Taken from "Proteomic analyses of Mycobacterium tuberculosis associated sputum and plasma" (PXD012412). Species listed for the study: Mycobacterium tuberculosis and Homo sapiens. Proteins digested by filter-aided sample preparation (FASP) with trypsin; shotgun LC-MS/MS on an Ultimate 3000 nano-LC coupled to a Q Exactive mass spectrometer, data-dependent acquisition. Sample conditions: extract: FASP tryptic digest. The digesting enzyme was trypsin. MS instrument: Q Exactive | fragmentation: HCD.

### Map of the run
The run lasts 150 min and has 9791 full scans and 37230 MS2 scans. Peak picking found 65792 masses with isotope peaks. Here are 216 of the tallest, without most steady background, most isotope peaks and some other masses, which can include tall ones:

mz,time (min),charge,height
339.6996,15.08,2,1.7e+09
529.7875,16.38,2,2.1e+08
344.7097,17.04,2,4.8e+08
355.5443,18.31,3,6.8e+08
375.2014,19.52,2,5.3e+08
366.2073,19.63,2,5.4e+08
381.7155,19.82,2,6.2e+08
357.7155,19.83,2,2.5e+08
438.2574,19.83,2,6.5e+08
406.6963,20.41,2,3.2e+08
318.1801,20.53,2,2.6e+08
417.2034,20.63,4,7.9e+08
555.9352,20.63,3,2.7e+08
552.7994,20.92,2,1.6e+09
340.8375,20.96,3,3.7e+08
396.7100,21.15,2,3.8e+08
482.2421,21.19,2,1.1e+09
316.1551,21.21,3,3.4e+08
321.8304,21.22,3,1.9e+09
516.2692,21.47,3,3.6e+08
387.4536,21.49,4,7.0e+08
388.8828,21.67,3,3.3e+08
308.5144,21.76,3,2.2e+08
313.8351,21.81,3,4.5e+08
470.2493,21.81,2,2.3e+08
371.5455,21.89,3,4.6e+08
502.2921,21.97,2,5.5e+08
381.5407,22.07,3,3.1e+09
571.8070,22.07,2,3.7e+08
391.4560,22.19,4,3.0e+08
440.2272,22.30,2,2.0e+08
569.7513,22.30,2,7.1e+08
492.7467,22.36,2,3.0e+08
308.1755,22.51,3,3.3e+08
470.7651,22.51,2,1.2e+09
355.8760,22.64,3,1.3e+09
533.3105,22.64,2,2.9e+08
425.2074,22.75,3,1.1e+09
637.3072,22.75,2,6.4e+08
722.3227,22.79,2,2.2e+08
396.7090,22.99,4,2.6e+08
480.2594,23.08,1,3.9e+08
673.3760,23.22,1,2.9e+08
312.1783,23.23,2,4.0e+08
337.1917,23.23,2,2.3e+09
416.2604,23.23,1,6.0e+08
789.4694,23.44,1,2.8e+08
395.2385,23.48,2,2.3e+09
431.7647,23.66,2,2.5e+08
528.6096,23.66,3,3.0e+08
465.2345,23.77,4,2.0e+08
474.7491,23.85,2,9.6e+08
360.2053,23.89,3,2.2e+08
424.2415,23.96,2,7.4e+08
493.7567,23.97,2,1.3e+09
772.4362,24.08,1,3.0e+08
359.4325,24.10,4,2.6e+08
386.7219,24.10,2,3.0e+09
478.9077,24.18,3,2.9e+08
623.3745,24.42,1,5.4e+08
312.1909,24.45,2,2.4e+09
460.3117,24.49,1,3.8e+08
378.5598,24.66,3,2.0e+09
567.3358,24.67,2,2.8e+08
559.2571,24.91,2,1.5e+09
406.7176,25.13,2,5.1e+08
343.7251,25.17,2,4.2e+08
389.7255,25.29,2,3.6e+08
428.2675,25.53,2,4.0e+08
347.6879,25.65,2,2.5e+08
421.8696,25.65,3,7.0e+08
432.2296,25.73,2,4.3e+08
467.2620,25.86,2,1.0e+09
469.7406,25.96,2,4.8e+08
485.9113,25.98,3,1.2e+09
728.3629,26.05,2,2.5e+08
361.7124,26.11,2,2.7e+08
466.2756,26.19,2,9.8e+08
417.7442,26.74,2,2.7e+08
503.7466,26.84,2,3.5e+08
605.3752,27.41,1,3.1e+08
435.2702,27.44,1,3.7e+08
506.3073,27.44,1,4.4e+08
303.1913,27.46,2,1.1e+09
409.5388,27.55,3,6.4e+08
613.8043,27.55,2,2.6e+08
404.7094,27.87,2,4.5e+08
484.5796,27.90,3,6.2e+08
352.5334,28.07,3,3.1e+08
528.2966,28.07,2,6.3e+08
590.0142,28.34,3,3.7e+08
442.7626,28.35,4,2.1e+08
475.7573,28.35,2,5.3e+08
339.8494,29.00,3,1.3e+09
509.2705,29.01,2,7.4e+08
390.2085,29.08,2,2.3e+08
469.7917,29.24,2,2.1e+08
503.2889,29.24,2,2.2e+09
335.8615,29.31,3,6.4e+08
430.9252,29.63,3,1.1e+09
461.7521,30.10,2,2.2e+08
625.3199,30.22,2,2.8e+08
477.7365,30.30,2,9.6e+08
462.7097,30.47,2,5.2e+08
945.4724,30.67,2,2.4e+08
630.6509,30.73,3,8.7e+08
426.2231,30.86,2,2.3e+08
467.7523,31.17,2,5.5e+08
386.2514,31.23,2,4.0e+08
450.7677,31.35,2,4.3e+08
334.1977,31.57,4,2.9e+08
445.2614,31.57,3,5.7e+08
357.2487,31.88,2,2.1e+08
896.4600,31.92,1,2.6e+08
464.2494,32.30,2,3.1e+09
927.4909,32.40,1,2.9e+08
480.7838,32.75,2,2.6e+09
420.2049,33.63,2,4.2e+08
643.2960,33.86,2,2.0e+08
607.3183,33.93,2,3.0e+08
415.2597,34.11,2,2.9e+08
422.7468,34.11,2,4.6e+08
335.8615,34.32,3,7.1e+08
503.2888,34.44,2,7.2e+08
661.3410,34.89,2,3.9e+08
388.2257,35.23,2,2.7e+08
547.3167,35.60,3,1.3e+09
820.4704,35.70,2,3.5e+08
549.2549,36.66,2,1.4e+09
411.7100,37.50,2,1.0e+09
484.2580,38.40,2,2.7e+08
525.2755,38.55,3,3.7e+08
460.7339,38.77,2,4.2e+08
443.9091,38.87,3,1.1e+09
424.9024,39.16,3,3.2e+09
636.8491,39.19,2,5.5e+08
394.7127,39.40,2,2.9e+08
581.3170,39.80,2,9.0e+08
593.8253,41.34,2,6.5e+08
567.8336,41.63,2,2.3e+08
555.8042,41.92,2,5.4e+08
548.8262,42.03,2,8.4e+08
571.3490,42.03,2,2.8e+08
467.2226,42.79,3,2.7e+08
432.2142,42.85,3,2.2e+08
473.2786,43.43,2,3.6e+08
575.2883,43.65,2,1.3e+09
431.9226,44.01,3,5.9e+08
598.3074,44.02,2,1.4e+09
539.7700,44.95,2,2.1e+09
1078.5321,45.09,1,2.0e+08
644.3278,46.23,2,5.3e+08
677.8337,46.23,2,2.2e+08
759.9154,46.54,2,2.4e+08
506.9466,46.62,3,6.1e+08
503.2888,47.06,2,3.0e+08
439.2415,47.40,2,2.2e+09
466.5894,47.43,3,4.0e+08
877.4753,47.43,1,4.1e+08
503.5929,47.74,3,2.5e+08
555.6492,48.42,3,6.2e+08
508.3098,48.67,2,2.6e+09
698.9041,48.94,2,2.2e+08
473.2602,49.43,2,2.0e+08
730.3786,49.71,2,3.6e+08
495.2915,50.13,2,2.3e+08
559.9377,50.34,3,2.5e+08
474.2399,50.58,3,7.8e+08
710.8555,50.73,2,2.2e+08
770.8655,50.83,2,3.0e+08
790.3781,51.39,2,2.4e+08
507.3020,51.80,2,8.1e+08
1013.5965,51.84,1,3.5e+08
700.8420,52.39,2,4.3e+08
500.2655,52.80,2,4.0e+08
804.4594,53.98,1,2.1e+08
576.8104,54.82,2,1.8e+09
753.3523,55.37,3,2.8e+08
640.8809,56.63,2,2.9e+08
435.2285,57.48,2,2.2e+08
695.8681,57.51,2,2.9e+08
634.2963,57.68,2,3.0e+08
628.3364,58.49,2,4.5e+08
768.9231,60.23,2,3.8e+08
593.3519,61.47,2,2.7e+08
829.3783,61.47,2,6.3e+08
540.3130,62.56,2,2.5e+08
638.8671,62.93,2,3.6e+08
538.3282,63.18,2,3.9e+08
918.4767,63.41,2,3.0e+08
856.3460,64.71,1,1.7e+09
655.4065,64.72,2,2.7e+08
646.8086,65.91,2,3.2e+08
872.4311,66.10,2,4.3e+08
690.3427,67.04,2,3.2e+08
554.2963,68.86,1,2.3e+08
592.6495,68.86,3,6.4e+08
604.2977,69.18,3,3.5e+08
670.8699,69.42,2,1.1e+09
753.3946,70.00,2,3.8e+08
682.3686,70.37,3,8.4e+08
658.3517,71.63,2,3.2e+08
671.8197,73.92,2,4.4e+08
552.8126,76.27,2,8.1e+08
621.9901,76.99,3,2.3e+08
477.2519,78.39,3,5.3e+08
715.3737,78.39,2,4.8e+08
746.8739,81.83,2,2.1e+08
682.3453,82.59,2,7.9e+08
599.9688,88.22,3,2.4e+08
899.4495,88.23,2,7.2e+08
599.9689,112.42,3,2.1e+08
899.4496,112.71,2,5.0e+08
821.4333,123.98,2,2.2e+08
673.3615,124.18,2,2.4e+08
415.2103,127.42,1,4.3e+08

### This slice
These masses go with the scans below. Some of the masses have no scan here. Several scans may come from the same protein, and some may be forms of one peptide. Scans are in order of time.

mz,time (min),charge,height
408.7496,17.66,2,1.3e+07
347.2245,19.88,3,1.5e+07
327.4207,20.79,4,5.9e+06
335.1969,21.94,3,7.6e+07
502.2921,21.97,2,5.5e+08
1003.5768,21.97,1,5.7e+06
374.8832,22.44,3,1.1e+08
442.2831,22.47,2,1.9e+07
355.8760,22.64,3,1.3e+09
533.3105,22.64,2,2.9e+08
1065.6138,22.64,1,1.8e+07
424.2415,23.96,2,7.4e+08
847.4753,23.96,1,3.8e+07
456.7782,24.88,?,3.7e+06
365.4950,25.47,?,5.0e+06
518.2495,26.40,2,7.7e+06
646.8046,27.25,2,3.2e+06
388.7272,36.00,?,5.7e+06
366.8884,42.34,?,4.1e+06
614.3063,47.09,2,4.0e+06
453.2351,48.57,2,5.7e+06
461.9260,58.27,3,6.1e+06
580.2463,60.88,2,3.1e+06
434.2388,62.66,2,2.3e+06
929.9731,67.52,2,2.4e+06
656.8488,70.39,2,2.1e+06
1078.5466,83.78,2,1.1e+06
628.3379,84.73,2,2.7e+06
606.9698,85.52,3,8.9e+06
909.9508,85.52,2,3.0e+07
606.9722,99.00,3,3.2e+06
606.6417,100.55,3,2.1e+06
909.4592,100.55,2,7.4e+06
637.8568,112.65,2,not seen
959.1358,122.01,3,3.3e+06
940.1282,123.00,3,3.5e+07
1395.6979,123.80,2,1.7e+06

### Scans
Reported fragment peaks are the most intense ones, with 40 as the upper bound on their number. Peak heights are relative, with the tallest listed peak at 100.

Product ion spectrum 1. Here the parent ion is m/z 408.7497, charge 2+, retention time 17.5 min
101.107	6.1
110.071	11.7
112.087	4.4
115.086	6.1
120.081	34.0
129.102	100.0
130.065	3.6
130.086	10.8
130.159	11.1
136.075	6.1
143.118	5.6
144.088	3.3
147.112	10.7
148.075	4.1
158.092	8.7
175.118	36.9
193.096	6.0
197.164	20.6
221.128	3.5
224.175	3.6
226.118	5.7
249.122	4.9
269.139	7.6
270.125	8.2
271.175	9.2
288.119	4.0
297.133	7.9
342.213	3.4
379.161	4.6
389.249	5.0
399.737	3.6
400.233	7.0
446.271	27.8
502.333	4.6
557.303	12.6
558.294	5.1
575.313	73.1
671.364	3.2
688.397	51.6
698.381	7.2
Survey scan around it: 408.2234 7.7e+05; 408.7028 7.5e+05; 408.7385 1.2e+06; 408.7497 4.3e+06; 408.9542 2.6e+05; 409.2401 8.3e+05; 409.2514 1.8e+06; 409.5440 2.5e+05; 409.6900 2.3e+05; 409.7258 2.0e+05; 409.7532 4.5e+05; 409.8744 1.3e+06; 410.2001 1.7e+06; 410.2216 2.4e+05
First choice: KIESALR 99%
From: Bactericidal permeability-increasing protein (BPI, P17213)
Peaks accounted for: 101.11 (a1), 112.09 (immonium R-NH3), 158.09 (y1-NH3), 175.12 (y1), 224.18 (b2-H2O), 271.18 (y2-NH3), 288.12 (int ESA), 342.21 (y3-NH3), 400.23 (prec-NH3²⁺), 446.27 (y4), 557.30 (y5-H2O), 558.29 (y5-NH3), 575.31 (y5), 671.36 (y6-NH3), 688.40 (y6)

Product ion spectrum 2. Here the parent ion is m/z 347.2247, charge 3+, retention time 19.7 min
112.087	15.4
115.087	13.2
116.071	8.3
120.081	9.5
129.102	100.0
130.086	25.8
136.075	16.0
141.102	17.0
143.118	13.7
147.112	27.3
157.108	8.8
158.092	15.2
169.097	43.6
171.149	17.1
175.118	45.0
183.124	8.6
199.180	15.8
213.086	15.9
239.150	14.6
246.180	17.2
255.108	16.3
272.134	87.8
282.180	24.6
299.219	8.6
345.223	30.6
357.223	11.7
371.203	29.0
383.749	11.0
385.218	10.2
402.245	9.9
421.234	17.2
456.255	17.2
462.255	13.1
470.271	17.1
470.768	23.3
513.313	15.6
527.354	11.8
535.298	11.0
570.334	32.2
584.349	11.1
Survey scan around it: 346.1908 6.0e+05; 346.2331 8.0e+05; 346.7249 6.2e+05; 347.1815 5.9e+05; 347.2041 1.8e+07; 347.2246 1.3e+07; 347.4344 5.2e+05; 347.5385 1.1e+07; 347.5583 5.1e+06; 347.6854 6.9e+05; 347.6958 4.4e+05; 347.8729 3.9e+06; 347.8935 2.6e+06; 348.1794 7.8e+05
First choice: RDLKPAIVK 99%
From: Alpha-2-macroglobulin (A2M, P01023)
Peaks accounted for: 112.09 (immonium R-NH3), 129.10 (y1-H2O), 130.09 (y1-NH3), 147.11 (y1), 246.18 (y2), 255.11 (b2-NH3), 272.13 (b2), 282.18 (int PAI), 357.22 (a3), 385.22 (b3), 513.31 (b4), 527.35 (y5)

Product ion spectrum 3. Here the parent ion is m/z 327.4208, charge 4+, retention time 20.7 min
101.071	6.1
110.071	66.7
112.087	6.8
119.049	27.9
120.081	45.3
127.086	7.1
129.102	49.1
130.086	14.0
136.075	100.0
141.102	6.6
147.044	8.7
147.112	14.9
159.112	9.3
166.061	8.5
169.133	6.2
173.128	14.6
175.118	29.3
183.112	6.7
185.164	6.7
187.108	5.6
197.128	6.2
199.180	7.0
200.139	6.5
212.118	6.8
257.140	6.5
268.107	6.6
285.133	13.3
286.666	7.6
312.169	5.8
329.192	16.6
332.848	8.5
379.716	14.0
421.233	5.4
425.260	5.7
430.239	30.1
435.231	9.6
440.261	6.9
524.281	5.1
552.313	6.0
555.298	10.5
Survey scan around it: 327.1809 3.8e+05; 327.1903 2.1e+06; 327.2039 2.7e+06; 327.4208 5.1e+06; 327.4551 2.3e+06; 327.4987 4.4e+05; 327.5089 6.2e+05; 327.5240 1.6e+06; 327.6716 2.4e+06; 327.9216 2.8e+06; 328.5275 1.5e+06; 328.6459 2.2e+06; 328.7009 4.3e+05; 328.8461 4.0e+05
First choice: YFHTSVSRPGR 99%
From: HLA class I histocompatibility antigen, alpha chain E (HLA-E, P13747)
Peaks accounted for: 110.07 (immonium H), 112.09 (immonium R-NH3), 120.08 (immonium F), 136.08 (immonium Y), 159.11 (int SV-CO), 175.12 (y1), 187.11 (int SV), 257.14 (int FH-CO), 285.13 (int FH), 286.67 (y5²⁺), 312.17 (y3-NH3), 329.19 (y3), 332.85 (y9³⁺), 379.72 (y7²⁺), 421.23 (y8-H2O²⁺), 430.24 (y8²⁺), 440.26 (int VSRP), 555.30 (y5-NH3)

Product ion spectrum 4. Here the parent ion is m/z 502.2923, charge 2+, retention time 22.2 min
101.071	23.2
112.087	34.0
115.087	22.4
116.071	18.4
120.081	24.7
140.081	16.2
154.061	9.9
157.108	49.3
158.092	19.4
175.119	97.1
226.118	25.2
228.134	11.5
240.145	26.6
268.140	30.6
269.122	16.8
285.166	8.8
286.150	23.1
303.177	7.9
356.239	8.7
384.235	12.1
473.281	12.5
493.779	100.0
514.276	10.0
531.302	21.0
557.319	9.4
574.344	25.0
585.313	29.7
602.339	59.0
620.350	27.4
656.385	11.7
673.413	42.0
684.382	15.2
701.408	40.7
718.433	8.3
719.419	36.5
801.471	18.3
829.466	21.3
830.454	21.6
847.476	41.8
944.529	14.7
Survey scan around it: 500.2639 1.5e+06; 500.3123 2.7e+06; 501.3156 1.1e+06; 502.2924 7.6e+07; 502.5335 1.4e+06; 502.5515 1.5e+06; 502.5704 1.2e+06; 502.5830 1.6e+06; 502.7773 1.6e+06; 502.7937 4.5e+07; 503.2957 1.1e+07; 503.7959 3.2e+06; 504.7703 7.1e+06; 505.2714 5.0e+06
First choice: RQVFAVQR 99%
From: Neutrophil elastase (ELANE, P08246)
Peaks accounted for: 101.07 (immonium Q), 112.09 (immonium R-NH3), 120.08 (immonium F), 157.11 (y1-H2O), 158.09 (y1-NH3), 175.12 (y1), 228.13 (int QV), 268.14 (b2-NH3), 285.17 (b2), 286.15 (y2-NH3), 303.18 (y2), 356.24 (a3), 384.24 (b3), 473.28 (y4), 493.78 (prec-NH3²⁺), 514.28 (b4-NH3), 531.30 (b4), 574.34 (a5), 585.31 (b5-NH3), 602.34 (b5), 620.35 (y5), 673.41 (a6), 684.38 (b6-NH3), 701.41 (b6), 719.42 (y6), 801.47 (a7), 829.47 (b7), 830.45 (y7-NH3), 847.48 (y7)

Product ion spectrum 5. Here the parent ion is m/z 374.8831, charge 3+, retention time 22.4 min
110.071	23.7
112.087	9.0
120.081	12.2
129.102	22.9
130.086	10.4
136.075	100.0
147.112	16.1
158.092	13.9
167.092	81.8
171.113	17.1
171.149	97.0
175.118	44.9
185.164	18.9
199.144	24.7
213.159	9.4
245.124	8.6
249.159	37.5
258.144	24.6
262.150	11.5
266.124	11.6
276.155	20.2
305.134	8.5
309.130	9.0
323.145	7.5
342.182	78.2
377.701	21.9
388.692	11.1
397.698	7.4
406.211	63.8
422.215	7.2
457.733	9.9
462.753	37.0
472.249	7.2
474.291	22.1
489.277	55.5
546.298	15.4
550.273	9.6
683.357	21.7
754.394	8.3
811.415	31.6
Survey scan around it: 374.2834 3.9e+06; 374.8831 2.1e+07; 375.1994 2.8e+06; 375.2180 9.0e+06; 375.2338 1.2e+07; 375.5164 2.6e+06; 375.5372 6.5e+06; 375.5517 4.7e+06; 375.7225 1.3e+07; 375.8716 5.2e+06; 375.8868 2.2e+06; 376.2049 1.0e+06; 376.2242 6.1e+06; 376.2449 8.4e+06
First choice: VVLGAH(+57.02)NLSR 75%
From: Neutrophil elastase (ELANE, P08246), if the peptide is right
Peaks accounted for: 110.07 (immonium H), 112.09 (immonium R-NH3), 158.09 (y1-NH3), 171.11 (int LG), 171.15 (a2), 175.12 (y1), 185.16 (int VL-CO), 199.14 (b2), 213.16 (int VL), 245.12 (y2-NH3), 262.15 (y2), 266.12 (int AH(+57.02)), 309.13 (int H(+57.02)N), 323.15 (int GAH(+57.02)), 342.18 (y5²⁺), 377.70 (y6²⁺), 397.70 (y7-NH3²⁺), 406.21 (y7²⁺), 422.22 (int H(+57.02)NL), 462.75 (y8²⁺), 472.25 (y4-NH3), 489.28 (y4), 683.36 (y5), 754.39 (y6), 811.42 (y7)

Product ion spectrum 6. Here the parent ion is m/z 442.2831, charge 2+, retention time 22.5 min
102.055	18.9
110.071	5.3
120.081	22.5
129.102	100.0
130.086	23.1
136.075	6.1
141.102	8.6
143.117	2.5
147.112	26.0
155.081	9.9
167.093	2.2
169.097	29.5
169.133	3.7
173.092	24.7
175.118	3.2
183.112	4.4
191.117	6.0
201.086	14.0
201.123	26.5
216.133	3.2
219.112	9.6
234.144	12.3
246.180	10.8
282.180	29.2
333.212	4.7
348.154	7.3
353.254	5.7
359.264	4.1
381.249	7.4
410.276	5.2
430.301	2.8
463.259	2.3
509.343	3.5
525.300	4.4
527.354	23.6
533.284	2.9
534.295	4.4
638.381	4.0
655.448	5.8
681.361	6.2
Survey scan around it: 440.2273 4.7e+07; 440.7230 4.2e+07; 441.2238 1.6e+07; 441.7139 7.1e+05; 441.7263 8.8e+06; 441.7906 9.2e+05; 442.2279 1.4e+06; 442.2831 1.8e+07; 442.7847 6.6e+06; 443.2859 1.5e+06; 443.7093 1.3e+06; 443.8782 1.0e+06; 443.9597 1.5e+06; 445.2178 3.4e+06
Against scan 2, this peptide measures about 156.10 Da lighter. Shared peaks include that scan's y1, y2 and y5.
First choice: DLKPAIVK 99%
From: Alpha-2-macroglobulin (A2M, P01023) (or a close relative)
Peaks accounted for: 129.10 (y1-H2O), 130.09 (y1-NH3), 147.11 (y1), 201.12 (a2), 246.18 (y2), 282.18 (int PAI), 359.26 (y3), 381.25 (int PAIV), 410.28 (int LKPA), 430.30 (y4), 525.30 (b5), 527.35 (y5), 638.38 (b6), 655.45 (y6)

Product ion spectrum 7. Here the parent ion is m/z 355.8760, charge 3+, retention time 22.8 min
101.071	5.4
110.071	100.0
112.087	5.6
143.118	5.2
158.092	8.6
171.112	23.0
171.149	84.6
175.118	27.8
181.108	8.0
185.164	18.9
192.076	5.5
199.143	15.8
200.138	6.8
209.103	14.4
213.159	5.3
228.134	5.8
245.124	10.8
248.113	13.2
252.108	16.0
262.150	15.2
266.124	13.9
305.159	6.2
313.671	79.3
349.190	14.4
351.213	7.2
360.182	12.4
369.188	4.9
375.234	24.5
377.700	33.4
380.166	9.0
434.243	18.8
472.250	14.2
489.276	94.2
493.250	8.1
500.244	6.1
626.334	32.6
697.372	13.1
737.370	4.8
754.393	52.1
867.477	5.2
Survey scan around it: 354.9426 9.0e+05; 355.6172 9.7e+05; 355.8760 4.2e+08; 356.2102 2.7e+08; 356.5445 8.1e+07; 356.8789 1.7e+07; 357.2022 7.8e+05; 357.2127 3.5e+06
First choice: VVLGAHNLSR 99%
From: Neutrophil elastase (ELANE, P08246)
Peaks accounted for: 110.07 (immonium H), 112.09 (immonium R-NH3), 143.12 (int LG-CO), 158.09 (y1-NH3), 171.11 (int LG), 171.15 (a2), 175.12 (y1), 181.11 (int AH-CO), 185.16 (int VL-CO), 199.14 (b2), 200.14 (int NL-CO), 209.10 (int AH), 213.16 (int VL), 228.13 (int NL), 245.12 (y2-NH3), 252.11 (int HN), 262.15 (y2), 266.12 (int GAH), 305.16 (y5-NH3²⁺), 313.67 (y5²⁺), 349.19 (y6²⁺), 369.19 (y7-NH3²⁺), 375.23 (y3), 377.70 (y7²⁺), 380.17 (int GAHN), 434.24 (y8²⁺), 472.25 (y4-NH3), 489.28 (y4), 626.33 (y5), 697.37 (y6), 737.37 (y7-NH3), 754.39 (y7), 867.48 (y8)

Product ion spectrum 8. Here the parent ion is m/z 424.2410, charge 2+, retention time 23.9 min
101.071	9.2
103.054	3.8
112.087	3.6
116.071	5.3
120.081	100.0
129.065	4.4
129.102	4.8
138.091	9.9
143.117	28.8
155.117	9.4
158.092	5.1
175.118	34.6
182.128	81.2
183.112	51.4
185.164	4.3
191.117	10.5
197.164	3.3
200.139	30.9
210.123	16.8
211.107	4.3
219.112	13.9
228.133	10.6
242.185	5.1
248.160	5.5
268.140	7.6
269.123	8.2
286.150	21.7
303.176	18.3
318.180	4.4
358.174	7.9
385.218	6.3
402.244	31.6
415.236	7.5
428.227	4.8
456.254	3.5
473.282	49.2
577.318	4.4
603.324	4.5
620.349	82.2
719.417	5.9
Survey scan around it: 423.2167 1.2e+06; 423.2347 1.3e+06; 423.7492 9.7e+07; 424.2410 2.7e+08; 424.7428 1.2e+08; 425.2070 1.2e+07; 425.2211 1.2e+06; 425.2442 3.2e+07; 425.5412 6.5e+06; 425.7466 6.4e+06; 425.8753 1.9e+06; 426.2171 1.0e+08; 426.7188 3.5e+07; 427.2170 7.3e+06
Against scan 4, the neutral mass is about 156.10 Da lighter. Shared peaks include scan 4's y1, y2, y4, y5 and y6. Shifted by that mass: that scan's b3 to 228.13 (b2 here).
First choice: QVFAVQR 99%
From: Neutrophil elastase (ELANE, P08246)
Peaks accounted for: 101.07 (a1), 112.09 (immonium R-NH3), 120.08 (immonium F), 158.09 (y1-NH3), 175.12 (y1), 191.12 (int FA-CO), 200.14 (a2), 210.12 (b2-H2O), 211.11 (b2-NH3), 219.11 (int FA), 228.13 (b2), 286.15 (y2-NH3), 303.18 (y2), 318.18 (int VFA), 358.17 (b3-NH3), 385.22 (y3-NH3), 402.24 (y3), 415.24 (prec-H2O²⁺), 428.23 (b4-H2O), 456.25 (y4-NH3), 473.28 (y4), 603.32 (y5-NH3), 620.35 (y5), 719.42 (y6)

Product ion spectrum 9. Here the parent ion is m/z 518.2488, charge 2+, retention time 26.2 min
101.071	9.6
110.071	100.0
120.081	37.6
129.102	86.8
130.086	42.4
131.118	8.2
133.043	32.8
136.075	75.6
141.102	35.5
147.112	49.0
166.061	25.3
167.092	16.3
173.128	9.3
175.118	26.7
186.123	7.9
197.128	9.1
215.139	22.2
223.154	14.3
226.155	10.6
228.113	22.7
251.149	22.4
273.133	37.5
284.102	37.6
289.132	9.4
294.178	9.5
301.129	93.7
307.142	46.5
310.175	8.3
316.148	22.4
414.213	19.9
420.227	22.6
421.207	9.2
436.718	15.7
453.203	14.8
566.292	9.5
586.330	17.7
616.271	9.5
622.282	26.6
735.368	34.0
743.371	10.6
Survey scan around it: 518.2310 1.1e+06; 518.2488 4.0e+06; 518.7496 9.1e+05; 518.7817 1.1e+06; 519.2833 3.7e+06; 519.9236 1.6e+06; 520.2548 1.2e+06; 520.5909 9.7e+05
First choice: YHLSDLC(+57.02)K 99%
From: Immunoglobulin J chain (JCHAIN, P01591)
Peaks accounted for: 110.07 (immonium H), 129.10 (y1-H2O), 130.09 (y1-NH3), 133.04 (immonium C(cam)), 136.08 (immonium Y), 147.11 (y1), 223.15 (int HL-CO), 251.15 (int HL), 273.13 (a2), 289.13 (y2-H2O), 301.13 (b2), 307.14 (y2), 316.15 (int LSD), 414.21 (b3), 420.23 (y3), 436.72 (y7²⁺), 616.27 (b5), 622.28 (y5), 735.37 (y6)

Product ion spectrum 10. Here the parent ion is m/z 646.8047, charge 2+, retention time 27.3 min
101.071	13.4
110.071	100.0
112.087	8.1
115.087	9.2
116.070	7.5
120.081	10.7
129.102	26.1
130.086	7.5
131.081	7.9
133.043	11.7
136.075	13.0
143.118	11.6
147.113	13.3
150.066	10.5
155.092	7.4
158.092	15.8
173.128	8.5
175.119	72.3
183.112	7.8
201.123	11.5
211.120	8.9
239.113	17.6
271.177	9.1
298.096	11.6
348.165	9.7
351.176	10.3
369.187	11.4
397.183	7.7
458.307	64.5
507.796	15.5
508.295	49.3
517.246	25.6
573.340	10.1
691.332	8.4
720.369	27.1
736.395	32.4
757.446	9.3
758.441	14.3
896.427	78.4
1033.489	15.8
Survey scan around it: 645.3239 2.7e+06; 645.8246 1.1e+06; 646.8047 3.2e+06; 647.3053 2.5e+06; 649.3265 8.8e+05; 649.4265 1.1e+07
First choice: GTTHC(+57.02)YDGLLR 99%
From: CD177 antigen (CD177, Q8N6Q3)
Peaks accounted for: 110.07 (immonium H), 112.09 (immonium R-NH3), 131.08 (a2), 133.04 (immonium C(cam)), 136.08 (immonium Y), 158.09 (y1-NH3), 175.12 (y1), 211.12 (int TH-CO), 239.11 (int TH), 271.18 (y2-NH3), 298.10 (int HC(+57.02)), 369.19 (a4), 397.18 (b4), 458.31 (y4), 517.25 (y8²⁺), 573.34 (y5), 736.40 (y6), 896.43 (y7), 1033.49 (y8)

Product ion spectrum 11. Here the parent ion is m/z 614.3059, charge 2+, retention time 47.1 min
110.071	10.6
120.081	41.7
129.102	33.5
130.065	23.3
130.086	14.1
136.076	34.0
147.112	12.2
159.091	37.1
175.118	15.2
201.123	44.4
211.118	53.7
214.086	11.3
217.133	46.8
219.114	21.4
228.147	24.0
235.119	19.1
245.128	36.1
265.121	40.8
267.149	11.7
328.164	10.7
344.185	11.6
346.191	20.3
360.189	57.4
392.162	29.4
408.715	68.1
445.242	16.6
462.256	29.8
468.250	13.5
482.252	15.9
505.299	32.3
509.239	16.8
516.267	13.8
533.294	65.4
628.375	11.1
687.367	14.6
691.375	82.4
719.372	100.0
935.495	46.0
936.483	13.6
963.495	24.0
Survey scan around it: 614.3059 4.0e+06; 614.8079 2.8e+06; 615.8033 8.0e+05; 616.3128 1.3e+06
First choice: ARPHAWPFM(+15.99)V 99%
From: Neutrophil elastase (ELANE, P08246)
Peaks accounted for: 110.07 (immonium H), 120.08 (immonium F), 159.09 (immonium W), 201.12 (y2-CH4SO), 211.12 (b2-NH3), 217.13 (int PF-CO), 228.15 (b2), 235.12 (int PH), 245.13 (int PF), 265.12 (y2), 267.15 (b5²⁺), 360.19 (b6²⁺), 392.16 (int PFM(+15.99)), 408.72 (b7²⁺), 445.24 (y4-CH4SO), 462.26 (b4), 482.25 (b8²⁺), 505.30 (a5), 509.24 (y4), 516.27 (b5-NH3), 533.29 (b5), 691.38 (a6), 719.37 (b6), 935.50 (a8), 963.50 (b8)

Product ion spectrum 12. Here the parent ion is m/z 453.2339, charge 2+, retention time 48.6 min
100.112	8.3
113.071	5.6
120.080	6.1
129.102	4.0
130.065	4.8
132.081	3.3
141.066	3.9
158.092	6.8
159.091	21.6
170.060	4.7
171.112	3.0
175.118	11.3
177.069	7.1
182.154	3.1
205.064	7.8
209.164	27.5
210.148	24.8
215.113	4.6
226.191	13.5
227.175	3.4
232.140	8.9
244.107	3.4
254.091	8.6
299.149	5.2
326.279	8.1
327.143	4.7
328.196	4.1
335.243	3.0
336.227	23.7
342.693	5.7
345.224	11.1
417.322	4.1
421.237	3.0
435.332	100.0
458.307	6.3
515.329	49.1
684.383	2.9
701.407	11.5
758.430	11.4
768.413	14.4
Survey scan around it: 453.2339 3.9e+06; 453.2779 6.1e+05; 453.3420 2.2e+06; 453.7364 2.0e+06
First choice: M(+15.99)GWGLLGR 99%
From: Neutrophil elastase (ELANE, P08246)
Peaks accounted for: 141.07 (b2-CH4SO), 158.09 (y1-NH3), 159.09 (immonium W), 175.12 (y1), 177.07 (a2), 205.06 (b2), 215.11 (y2-NH3), 232.14 (y2), 327.14 (b3-CH4SO), 328.20 (y3-NH3), 342.69 (y6-NH3²⁺), 345.22 (y3), 421.24 (prec-CH4SO²⁺), 458.31 (y4), 515.33 (y5), 684.38 (y6-NH3), 701.41 (y6), 758.43 (y7)

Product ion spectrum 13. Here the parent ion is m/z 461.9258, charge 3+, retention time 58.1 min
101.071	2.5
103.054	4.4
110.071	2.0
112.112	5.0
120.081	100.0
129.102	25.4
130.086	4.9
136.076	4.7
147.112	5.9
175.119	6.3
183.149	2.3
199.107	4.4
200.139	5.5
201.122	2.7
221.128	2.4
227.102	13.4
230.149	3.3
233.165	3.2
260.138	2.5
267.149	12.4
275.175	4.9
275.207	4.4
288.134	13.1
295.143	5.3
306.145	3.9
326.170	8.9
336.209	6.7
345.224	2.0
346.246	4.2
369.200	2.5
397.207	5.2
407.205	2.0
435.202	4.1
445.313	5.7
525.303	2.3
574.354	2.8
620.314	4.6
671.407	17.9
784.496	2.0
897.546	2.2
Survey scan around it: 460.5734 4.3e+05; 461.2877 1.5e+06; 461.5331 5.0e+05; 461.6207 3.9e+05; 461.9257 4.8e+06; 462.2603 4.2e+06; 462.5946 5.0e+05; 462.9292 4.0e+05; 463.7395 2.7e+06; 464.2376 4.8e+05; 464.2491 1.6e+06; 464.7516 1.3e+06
First choice: FFGTFLPEVAKK 99%
From: Bactericidal permeability-increasing protein (BPI, P17213)
Peaks accounted for: 120.08 (immonium F), 129.10 (y1-H2O), 130.09 (y1-NH3), 147.11 (y1), 199.11 (int PE-CO), 200.14 (int AK), 227.10 (int PE), 267.15 (a2), 275.21 (y2), 288.13 (int FGT-H2O), 295.14 (b2), 306.15 (int FGT), 326.17 (int PEV), 336.21 (y6²⁺), 346.25 (y3), 397.21 (int PEVA), 435.20 (b4-H2O), 445.31 (y4), 525.30 (int PEVAK), 574.35 (y5), 671.41 (y6), 784.50 (y7)

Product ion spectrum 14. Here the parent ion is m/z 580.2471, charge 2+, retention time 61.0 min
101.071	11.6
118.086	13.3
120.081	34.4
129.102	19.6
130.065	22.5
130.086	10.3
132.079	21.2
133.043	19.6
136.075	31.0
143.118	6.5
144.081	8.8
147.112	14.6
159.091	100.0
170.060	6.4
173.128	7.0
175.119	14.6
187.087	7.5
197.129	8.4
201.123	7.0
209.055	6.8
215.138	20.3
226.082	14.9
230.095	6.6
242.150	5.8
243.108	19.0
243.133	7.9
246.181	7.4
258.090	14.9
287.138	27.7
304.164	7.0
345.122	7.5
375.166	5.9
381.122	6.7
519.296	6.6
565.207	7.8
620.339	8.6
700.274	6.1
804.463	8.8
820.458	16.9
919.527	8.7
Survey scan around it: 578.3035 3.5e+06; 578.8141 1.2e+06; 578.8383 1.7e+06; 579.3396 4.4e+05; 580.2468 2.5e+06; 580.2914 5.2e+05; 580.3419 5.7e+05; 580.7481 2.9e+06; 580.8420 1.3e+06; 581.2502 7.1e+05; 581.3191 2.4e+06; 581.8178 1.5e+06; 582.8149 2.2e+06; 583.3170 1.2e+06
First choice: SPC(+57.02)YGYQWV 70%
From: Alpha-2-macroglobulin (A2M, P01023), if the peptide is right
Peaks accounted for: 101.07 (immonium Q), 118.09 (y1), 133.04 (immonium C(cam)), 136.08 (immonium Y), 159.09 (immonium W), 304.16 (y2), 345.12 (b3), 381.12 (int C(+57.02)YG), 565.21 (b5)

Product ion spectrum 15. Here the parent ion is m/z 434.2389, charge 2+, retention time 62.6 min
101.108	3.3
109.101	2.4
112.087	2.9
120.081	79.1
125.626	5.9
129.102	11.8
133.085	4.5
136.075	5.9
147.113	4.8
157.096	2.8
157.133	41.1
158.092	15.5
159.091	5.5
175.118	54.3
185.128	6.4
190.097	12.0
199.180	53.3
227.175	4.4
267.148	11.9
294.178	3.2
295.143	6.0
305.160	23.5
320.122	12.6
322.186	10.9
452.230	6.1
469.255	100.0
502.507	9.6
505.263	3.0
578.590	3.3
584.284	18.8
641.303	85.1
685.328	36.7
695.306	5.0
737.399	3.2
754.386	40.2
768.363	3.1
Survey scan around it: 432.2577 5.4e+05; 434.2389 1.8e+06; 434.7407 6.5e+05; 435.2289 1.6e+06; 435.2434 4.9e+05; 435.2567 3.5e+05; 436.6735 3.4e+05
First choice: LLGDFFR 99%
From: Cathelicidin antimicrobial peptide (CAMP, P49913)
Peaks accounted for: 112.09 (immonium R-NH3), 120.08 (immonium F), 158.09 (y1-NH3), 175.12 (y1), 199.18 (a2), 227.18 (b2), 267.15 (int FF-CO), 295.14 (int FF), 305.16 (y2-NH3), 320.12 (int GDF), 322.19 (y2), 452.23 (y3-NH3), 469.26 (y3), 584.28 (y4), 641.30 (y5), 754.39 (y6)

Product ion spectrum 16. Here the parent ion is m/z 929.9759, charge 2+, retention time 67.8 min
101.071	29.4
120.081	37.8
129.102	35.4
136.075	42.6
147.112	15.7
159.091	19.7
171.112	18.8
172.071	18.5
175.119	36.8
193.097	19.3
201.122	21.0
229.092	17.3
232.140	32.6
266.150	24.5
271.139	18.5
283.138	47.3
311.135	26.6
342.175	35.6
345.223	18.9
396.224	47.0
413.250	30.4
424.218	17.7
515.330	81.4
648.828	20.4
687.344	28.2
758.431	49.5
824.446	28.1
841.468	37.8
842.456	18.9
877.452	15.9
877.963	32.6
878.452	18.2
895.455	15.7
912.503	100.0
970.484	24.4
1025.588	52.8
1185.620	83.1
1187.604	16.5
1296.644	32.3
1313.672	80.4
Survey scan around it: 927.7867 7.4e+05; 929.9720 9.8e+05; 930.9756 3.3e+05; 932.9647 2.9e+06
First choice: (+57.02)-LGNGVQC(+57.02)LAMGWGLLGR 40%; alternatively LGNGVQC(+57.02)LAM(+57.02)GWGLLGR 20%
The fragments leave the site open.
From: Neutrophil elastase (ELANE, P08246), if the peptide is right
Peaks accounted for (top candidate): 101.07 (immonium Q), 159.09 (immonium W), 171.11 (b1), 175.12 (y1), 229.09 (int GNG), 232.14 (y2), 271.14 (int NGV), 342.18 (b3), 345.22 (y3), 515.33 (y5), 758.43 (y7), 970.48 (b9)

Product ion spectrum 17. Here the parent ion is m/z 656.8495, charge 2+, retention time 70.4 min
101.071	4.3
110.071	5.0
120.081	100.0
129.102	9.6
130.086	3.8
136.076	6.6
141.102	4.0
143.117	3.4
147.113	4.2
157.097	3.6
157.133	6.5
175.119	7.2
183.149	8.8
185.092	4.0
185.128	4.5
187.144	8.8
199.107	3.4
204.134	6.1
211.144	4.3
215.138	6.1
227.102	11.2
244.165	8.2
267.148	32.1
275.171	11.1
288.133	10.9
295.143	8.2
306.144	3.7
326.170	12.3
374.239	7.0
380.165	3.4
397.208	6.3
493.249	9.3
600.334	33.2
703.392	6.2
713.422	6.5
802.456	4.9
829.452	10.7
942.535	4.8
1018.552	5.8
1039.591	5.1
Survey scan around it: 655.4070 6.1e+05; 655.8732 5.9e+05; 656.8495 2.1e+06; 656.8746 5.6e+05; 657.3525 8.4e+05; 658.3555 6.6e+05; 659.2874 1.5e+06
First choice: none found

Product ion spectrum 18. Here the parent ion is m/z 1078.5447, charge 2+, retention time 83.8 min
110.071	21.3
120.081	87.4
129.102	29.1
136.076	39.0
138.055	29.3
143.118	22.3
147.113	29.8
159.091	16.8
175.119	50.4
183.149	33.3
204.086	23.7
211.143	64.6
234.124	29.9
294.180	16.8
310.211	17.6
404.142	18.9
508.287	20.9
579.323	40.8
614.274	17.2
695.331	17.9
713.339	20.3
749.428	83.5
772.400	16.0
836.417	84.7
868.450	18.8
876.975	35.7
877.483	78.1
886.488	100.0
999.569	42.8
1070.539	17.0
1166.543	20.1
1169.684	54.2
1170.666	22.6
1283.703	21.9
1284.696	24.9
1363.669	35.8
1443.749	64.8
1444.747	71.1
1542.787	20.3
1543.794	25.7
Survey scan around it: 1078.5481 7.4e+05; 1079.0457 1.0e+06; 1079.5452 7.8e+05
First choice: GDSGSPLVC(+57.02)NGLIHGIASFVR 99%
From: Neutrophil elastase (ELANE, P08246)
Peaks accounted for: 110.07 (immonium H), 120.08 (immonium F), 175.12 (y1), 183.15 (int PL-CO), 211.14 (int PL), 310.21 (int PLV), 404.14 (b5), 508.29 (y4), 579.32 (y5), 614.27 (b7), 695.33 (b8-H2O), 713.34 (b8), 749.43 (y7), 876.98 (y16²⁺), 886.49 (y8), 999.57 (y9), 1169.68 (y11), 1283.70 (y12), 1284.70 (y12 M+1), 1443.75 (y13), 1444.75 (y13 M+1)

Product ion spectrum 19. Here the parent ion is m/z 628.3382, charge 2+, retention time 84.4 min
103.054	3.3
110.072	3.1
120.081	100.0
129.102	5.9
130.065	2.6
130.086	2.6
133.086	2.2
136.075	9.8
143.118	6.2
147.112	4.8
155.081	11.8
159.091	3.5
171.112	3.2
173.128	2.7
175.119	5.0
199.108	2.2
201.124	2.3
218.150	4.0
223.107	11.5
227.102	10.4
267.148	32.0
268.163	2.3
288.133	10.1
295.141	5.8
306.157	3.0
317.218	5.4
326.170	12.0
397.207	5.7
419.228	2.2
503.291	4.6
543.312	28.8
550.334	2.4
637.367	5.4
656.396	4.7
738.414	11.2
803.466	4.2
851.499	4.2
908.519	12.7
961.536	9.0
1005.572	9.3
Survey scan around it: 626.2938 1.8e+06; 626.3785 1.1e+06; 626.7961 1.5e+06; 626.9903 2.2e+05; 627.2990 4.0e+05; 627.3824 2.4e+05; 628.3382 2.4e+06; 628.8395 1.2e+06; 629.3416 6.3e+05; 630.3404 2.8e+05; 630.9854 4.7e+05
Compared with scan 13, the neutral mass is about 128.09 Da lighter. Recurring here: that scan's b2 and y1. Shifted by that mass: that scan's y3 to 218.15 (y2 here), y4 to 317.22 (y3 here), y6 to 543.31 (y5 here), y7 to 656.40 (y6 here).
First choice: FFGTFLPEVAK 99%
From: Bactericidal permeability-increasing protein (BPI, P17213)
Peaks accounted for: 120.08 (immonium F), 129.10 (y1-H2O), 130.09 (y1-NH3), 143.12 (int VA-CO), 147.11 (y1), 171.11 (int VA), 199.11 (int PE-CO), 201.12 (y2-NH3), 218.15 (y2), 227.10 (int PE), 267.15 (a2), 295.14 (b2), 317.22 (y3), 326.17 (int PEV), 397.21 (int PEVA), 419.23 (int GTFL), 543.31 (y5), 656.40 (y6), 803.47 (y7), 961.54 (y9)

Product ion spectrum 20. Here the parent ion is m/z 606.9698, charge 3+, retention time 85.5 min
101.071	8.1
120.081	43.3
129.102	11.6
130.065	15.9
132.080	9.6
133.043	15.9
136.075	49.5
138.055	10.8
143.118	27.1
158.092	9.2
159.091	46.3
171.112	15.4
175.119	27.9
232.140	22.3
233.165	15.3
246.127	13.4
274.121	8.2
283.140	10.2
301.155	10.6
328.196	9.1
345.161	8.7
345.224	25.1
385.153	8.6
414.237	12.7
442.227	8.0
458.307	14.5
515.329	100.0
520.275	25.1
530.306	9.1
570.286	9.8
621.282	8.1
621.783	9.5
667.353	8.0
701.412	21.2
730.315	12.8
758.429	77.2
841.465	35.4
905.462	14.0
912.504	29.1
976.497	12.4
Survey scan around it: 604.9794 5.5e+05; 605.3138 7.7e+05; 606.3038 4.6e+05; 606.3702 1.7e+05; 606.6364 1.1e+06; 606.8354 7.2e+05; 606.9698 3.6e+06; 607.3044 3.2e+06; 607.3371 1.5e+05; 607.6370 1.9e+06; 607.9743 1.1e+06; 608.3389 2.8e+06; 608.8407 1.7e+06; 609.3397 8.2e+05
Relative to scan 12, this peptide measures about 913.43 Da heavier. Recurring here: that scan's y1, y2, y3, y4, y5, y6 and y7.
First choice: LGN(+0.98)GVQC(+57.02)LAM(+15.99)GWGLLGR 95%
From: Neutrophil elastase (ELANE, P08246)
Peaks accounted for: 101.07 (immonium Q), 133.04 (immonium C(cam)), 143.12 (a2), 158.09 (y1-NH3), 159.09 (immonium W), 171.11 (b2), 175.12 (y1), 232.14 (y2), 246.13 (int C(+57.02)L-CO), 274.12 (int C(+57.02)L), 328.20 (y3-NH3), 345.22 (y3), 414.24 (a5), 442.23 (b5), 458.31 (y4), 515.33 (y5), 570.29 (b6), 701.41 (y6), 730.32 (b7), 758.43 (y7), 841.47 (y8-CH4SO), 905.46 (y8), 912.50 (y9-CH4SO), 976.50 (y9)

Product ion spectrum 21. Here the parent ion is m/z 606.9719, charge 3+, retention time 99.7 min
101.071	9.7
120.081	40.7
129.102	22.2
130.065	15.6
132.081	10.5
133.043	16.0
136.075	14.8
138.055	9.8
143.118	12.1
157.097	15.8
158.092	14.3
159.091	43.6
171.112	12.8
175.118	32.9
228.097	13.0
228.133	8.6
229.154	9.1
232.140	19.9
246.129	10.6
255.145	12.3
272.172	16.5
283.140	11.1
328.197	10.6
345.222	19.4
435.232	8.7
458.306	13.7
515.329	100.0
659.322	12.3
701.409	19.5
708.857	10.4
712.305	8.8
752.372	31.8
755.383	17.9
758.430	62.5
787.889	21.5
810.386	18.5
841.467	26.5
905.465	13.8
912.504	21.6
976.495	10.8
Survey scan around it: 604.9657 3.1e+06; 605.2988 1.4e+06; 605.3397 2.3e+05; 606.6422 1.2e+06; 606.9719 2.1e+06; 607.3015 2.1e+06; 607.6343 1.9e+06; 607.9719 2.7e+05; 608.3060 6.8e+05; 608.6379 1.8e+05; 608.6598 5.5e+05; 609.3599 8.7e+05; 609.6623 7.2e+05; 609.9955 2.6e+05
The same precursor as scan 20, but 14 min later. Recurring here: scan 20's y2, y3, y4, y5, y6, y7, y8 and y9.
First choice: LGN(+0.98)GVQC(+57.02)LAM(+15.99)GWGLLGR 90%
From: Neutrophil elastase (ELANE, P08246)
Peaks accounted for: 101.07 (immonium Q), 129.10 (int GV-CO), 133.04 (immonium C(cam)), 143.12 (a2), 157.10 (int GV), 158.09 (y1-NH3), 159.09 (immonium W), 171.11 (b2), 175.12 (y1), 228.13 (int VQ), 232.14 (y2), 328.20 (y3-NH3), 345.22 (y3), 458.31 (y4), 515.33 (y5), 701.41 (y6), 712.31 (b7-H2O), 758.43 (y7), 841.47 (y8-CH4SO), 905.47 (y8), 912.50 (y9-CH4SO), 976.50 (y9)

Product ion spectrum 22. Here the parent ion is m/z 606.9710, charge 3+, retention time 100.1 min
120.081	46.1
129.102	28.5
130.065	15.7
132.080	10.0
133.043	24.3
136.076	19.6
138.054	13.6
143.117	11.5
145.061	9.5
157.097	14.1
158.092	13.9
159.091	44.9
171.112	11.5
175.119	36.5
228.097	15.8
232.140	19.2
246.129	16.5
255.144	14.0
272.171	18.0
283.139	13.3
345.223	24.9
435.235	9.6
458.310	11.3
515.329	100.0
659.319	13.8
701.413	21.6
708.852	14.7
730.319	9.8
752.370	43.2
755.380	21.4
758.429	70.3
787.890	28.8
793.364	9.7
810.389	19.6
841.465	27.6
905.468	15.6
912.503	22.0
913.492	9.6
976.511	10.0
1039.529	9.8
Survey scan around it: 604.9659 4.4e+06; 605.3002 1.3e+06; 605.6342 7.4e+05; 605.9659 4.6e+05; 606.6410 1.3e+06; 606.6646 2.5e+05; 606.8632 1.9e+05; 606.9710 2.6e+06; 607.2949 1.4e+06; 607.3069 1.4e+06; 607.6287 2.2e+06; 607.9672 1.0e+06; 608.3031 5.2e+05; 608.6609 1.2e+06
The same precursor as scan 21 and at about the same time. The peaks in common include scan 21's y2, y3, y4, y5, y6, y7, y8 and y9.
First choice: LGN(+0.98)GVQC(+57.02)LAM(+15.99)GWGLLGR 95%
From: Neutrophil elastase (ELANE, P08246)
Peaks accounted for: 129.10 (int GV-CO), 133.04 (immonium C(cam)), 143.12 (a2), 157.10 (int GV), 158.09 (y1-NH3), 159.09 (immonium W), 171.11 (b2), 175.12 (y1), 232.14 (y2), 345.22 (y3), 458.31 (y4), 515.33 (y5), 701.41 (y6), 730.32 (b7), 758.43 (y7), 841.47 (y8-CH4SO), 905.47 (y8), 912.50 (y9-CH4SO), 976.51 (y9)

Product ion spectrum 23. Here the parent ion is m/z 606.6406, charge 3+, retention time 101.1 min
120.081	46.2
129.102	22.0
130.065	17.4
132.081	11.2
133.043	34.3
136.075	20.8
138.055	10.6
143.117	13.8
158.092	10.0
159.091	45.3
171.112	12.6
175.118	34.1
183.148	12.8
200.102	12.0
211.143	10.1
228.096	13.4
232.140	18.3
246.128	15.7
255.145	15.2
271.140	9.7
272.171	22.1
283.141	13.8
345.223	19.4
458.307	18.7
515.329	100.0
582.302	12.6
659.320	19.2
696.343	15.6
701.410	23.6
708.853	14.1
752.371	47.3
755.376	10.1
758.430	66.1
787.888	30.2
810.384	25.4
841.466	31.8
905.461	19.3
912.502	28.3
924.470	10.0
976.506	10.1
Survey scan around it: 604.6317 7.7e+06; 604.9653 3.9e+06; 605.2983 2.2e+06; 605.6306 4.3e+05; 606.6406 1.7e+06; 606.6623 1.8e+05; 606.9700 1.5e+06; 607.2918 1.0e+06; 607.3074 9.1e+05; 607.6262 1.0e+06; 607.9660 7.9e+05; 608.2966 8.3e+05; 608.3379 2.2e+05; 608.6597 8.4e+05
Against scan 20, this peptide measures about 0.99 Da lighter. The peaks in common include that scan's y2, y3, y4, y5, y6, y7, y8 and y9.
First choice: LGNGVQC(+57.02)LAM(+15.99)GWGLLGR 99%
From: Neutrophil elastase (ELANE, P08246)
Peaks accounted for: 133.04 (immonium C(cam)), 143.12 (a2), 158.09 (y1-NH3), 159.09 (immonium W), 171.11 (b2), 175.12 (y1), 232.14 (y2), 271.14 (int NGV), 345.22 (y3), 458.31 (y4), 515.33 (y5), 701.41 (y6), 758.43 (y7), 841.47 (y8-CH4SO), 905.46 (y8), 912.50 (y9-CH4SO), 976.51 (y9)

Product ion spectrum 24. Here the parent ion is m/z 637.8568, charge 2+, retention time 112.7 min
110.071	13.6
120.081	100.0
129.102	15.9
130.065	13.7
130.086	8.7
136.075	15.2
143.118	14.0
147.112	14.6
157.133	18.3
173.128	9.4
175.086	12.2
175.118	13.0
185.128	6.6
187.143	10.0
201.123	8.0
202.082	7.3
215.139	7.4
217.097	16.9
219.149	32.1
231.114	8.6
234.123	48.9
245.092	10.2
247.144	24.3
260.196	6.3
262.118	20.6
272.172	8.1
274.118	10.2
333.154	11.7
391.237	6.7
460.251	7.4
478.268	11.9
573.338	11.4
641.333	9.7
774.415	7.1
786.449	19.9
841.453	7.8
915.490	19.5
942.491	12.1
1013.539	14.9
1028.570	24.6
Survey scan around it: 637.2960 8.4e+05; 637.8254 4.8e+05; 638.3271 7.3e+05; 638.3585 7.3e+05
First choice: VFLENVIRDAV 99%
From: Histone H4 (H4C1, P62805)
Peaks accounted for: 120.08 (immonium F), 219.15 (a2), 247.14 (b2), 460.25 (y4), 573.34 (y5), 786.45 (y7), 915.49 (y8), 1028.57 (y9)

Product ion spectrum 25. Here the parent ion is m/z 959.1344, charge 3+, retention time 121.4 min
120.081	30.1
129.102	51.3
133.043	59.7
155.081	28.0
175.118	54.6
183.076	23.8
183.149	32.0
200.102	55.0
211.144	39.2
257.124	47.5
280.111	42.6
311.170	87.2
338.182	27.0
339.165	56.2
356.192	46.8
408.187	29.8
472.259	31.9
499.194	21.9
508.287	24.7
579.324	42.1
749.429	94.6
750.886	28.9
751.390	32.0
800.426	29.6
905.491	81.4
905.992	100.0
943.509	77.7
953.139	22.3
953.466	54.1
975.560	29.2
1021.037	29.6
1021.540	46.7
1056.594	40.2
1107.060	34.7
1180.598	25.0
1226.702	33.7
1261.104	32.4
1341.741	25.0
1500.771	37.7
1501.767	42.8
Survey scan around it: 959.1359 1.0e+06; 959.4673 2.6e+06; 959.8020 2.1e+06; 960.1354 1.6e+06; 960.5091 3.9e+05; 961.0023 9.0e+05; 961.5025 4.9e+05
Relative to scan 18, the neutral mass is about 719.31 Da heavier. Recurring here: that scan's y1, y4, y5 and y7.
First choice: QAGVC(+57.02)FGDSGSPLVC(+57.02)NGLIH(+57.02)GIASFVR 75%
From: Neutrophil elastase (ELANE, P08246), if the peptide is right
Peaks accounted for: 120.08 (immonium F), 133.04 (immonium C(cam)), 175.12 (y1), 183.08 (b2-NH3), 183.15 (int PL-CO), 200.10 (b2), 211.14 (int PL), 257.12 (b3), 338.18 (b4-H2O), 339.17 (b4-NH3), 356.19 (b4), 472.26 (y8²⁺), 499.19 (b5-NH3), 508.29 (y4), 579.32 (y5), 749.43 (y7), 750.89 (y13²⁺), 751.39 (y13²⁺ M+1), 800.43 (y14²⁺), 905.49 (y16²⁺), 905.99 (y16²⁺ M+1), 943.51 (y8), 953.14 (prec-H2O³⁺), 953.47 (prec-NH3³⁺), 1021.04 (y19²⁺), 1021.54 (y19²⁺ M+1), 1056.59 (y9), 1107.06 (y21²⁺), 1180.60 (y22²⁺), 1226.70 (y11), 1500.77 (y13), 1501.77 (y13 M+1)

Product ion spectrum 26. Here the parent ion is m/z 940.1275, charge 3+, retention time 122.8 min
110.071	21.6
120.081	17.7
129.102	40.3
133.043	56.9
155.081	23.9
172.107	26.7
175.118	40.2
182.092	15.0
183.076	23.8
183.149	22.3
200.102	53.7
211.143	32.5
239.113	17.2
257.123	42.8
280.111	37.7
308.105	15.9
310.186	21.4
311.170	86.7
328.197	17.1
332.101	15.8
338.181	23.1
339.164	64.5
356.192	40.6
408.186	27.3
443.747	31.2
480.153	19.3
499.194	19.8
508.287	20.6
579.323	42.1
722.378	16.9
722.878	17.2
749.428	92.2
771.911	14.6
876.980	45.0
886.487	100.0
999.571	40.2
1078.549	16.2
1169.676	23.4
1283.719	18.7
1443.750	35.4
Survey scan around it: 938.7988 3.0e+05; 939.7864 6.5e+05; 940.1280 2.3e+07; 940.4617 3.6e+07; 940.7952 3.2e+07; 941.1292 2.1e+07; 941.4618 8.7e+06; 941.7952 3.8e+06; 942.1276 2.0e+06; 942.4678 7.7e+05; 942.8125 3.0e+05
Relative to scan 18, this peptide measures about 662.29 Da heavier. Recurring here: that scan's y5, y7, y8, y9, y11, y12, y13 and y16²⁺.
First choice: QAGVC(+57.02)FGDSGSPLVC(+57.02)NGLIHGIASFVR 99%
From: Neutrophil elastase (ELANE, P08246)
Peaks accounted for: 110.07 (immonium H), 120.08 (immonium F), 133.04 (immonium C(cam)), 172.11 (a2), 175.12 (y1), 182.09 (b2-H2O), 183.08 (b2-NH3), 183.15 (int PL-CO), 200.10 (b2), 211.14 (int PL), 239.11 (b3-H2O), 257.12 (b3), 280.11 (int C(+57.02)F-CO), 308.11 (int C(+57.02)F), 328.20 (a4), 332.10 (int C(+57.02)NG), 338.18 (b4-H2O), 339.16 (b4-NH3), 356.19 (b4), 443.75 (y8²⁺), 480.15 (int C(+57.02)FGD), 499.19 (b5-NH3), 508.29 (y4), 579.32 (y5), 722.38 (y13²⁺), 722.88 (y13²⁺ M+1), 749.43 (y7), 771.91 (y14²⁺), 876.98 (y16²⁺), 886.49 (y8), 999.57 (y9), 1078.55 (y21²⁺), 1169.68 (y11), 1283.72 (y12), 1443.75 (y13)

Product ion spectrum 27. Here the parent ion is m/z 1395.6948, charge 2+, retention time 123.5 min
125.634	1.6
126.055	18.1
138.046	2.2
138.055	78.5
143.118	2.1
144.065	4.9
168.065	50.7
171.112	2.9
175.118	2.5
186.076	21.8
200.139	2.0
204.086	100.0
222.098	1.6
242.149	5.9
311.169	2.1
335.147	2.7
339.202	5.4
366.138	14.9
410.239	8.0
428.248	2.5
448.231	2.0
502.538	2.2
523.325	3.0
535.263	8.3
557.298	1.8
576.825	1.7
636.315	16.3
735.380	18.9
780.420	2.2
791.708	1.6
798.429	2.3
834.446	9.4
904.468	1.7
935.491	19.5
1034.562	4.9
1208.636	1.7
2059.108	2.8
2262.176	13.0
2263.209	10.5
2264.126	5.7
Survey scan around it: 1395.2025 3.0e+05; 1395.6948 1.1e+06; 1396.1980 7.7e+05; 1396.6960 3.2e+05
First choice: GIASVLQELN(+730.26)VTVVTSLC(+57.02)R with an M+1 precursor 90%
From: Neutrophil elastase (ELANE, P08246)
Peaks accounted for: 138.06 (HexNAc fragment), 143.12 (a2), 144.07 (HexNAc fragment), 168.07 (HexNAc-2H2O), 171.11 (b2), 175.12 (y1), 186.08 (HexNAc-H2O), 204.09 (HexNAc), 242.15 (b3), 311.17 (b4-H2O), 335.15 (y2), 366.14 (HexHexNAc), 410.24 (b5-H2O), 428.25 (b5), 448.23 (y3), 523.33 (b6-H2O), 535.26 (y4), 636.32 (y5), 735.38 (y6), 780.42 (b8-H2O), 798.43 (b8), 834.45 (y7), 935.49 (y8), 1034.56 (y9), 1208.64 (b12-NH3), 2059.11 (Y0), 2262.18 (Y1)

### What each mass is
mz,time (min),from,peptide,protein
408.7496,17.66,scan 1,KIESALR,BPI
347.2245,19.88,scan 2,RDLKPAIVK,A2M
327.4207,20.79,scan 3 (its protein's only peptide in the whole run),YFHTSVSRPGR,HLA-E (rests on one peptide)
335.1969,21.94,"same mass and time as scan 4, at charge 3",RQVFAVQR,ELANE
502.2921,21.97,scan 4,RQVFAVQR,ELANE
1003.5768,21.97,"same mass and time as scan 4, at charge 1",RQVFAVQR,ELANE
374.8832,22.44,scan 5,VVLGAH(+57.02)NLSR (uncertain),"ELANE, if the peptide is right"
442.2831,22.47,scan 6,DLKPAIVK,A2M (or a close relative)
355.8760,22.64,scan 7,VVLGAHNLSR,ELANE
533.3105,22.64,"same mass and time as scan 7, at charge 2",VVLGAHNLSR,ELANE
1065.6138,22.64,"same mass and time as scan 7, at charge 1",VVLGAHNLSR,ELANE
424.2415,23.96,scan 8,QVFAVQR,ELANE
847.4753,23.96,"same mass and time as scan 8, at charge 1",QVFAVQR,ELANE
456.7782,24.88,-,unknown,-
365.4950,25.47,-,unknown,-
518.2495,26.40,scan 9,YHLSDLC(+57.02)K,JCHAIN
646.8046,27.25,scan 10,GTTHC(+57.02)YDGLLR,CD177
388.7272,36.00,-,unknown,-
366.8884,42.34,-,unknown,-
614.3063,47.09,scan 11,ARPHAWPFM(+15.99)V,ELANE
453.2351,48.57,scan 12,M(+15.99)GWGLLGR,ELANE
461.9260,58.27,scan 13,FFGTFLPEVAKK,BPI
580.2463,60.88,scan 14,SPC(+57.02)YGYQWV (uncertain),"A2M, if the peptide is right"
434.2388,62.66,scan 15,LLGDFFR,CAMP
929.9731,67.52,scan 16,(+57.02)-LGNGVQC(+57.02)LAMGWGLLGR (only a guess),"ELANE, if the peptide is right"
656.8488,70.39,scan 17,unknown,-
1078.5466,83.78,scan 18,GDSGSPLVC(+57.02)NGLIHGIASFVR,ELANE
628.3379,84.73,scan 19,FFGTFLPEVAK,BPI
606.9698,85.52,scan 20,LGN(+0.98)GVQC(+57.02)LAM(+15.99)GWGLLGR,ELANE
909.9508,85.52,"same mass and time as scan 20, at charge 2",LGN(+0.98)GVQC(+57.02)LAM(+15.99)GWGLLGR,ELANE
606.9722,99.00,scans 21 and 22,LGN(+0.98)GVQC(+57.02)LAM(+15.99)GWGLLGR,ELANE
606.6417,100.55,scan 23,LGNGVQC(+57.02)LAM(+15.99)GWGLLGR,ELANE
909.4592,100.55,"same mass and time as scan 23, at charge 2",LGNGVQC(+57.02)LAM(+15.99)GWGLLGR,ELANE
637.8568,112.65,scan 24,VFLENVIRDAV,H4C1
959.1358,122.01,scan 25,QAGVC(+57.02)FGDSGSPLVC(+57.02)NGLIH(+57.02)GIASFVR (uncertain),"ELANE, if the peptide is right"
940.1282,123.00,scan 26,QAGVC(+57.02)FGDSGSPLVC(+57.02)NGLIHGIASFVR,ELANE
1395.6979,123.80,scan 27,GIASVLQELN(+730.26)VTVVTSLC(+57.02)R with an M+1 precursor,ELANE

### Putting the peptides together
- Scans 1, 13 and 19: 3 peptides of Bactericidal permeability-increasing protein (BPI, P17213). These scans cover residues 192-198 and 328-339 of its 487 residues.
- Scans 2 and 6: 2 peptides of Alpha-2-macroglobulin (A2M, P01023). These scans cover residues 1440-1448 of its 1474 residues. 1 of the peptides could also come from a close relative. Scan 14 may belong here too.
- Scans 4, 7, 8, 11, 12, 18, 20, 21, 22, 23, 26 and 27: 9 peptides of Neutrophil elastase (ELANE, P08246). These scans cover residues 36-45, 82-91, 96-103, 145-161, 164-182 and 194-220 of its 267 residues. Scans 5, 16 and 25 may belong here too.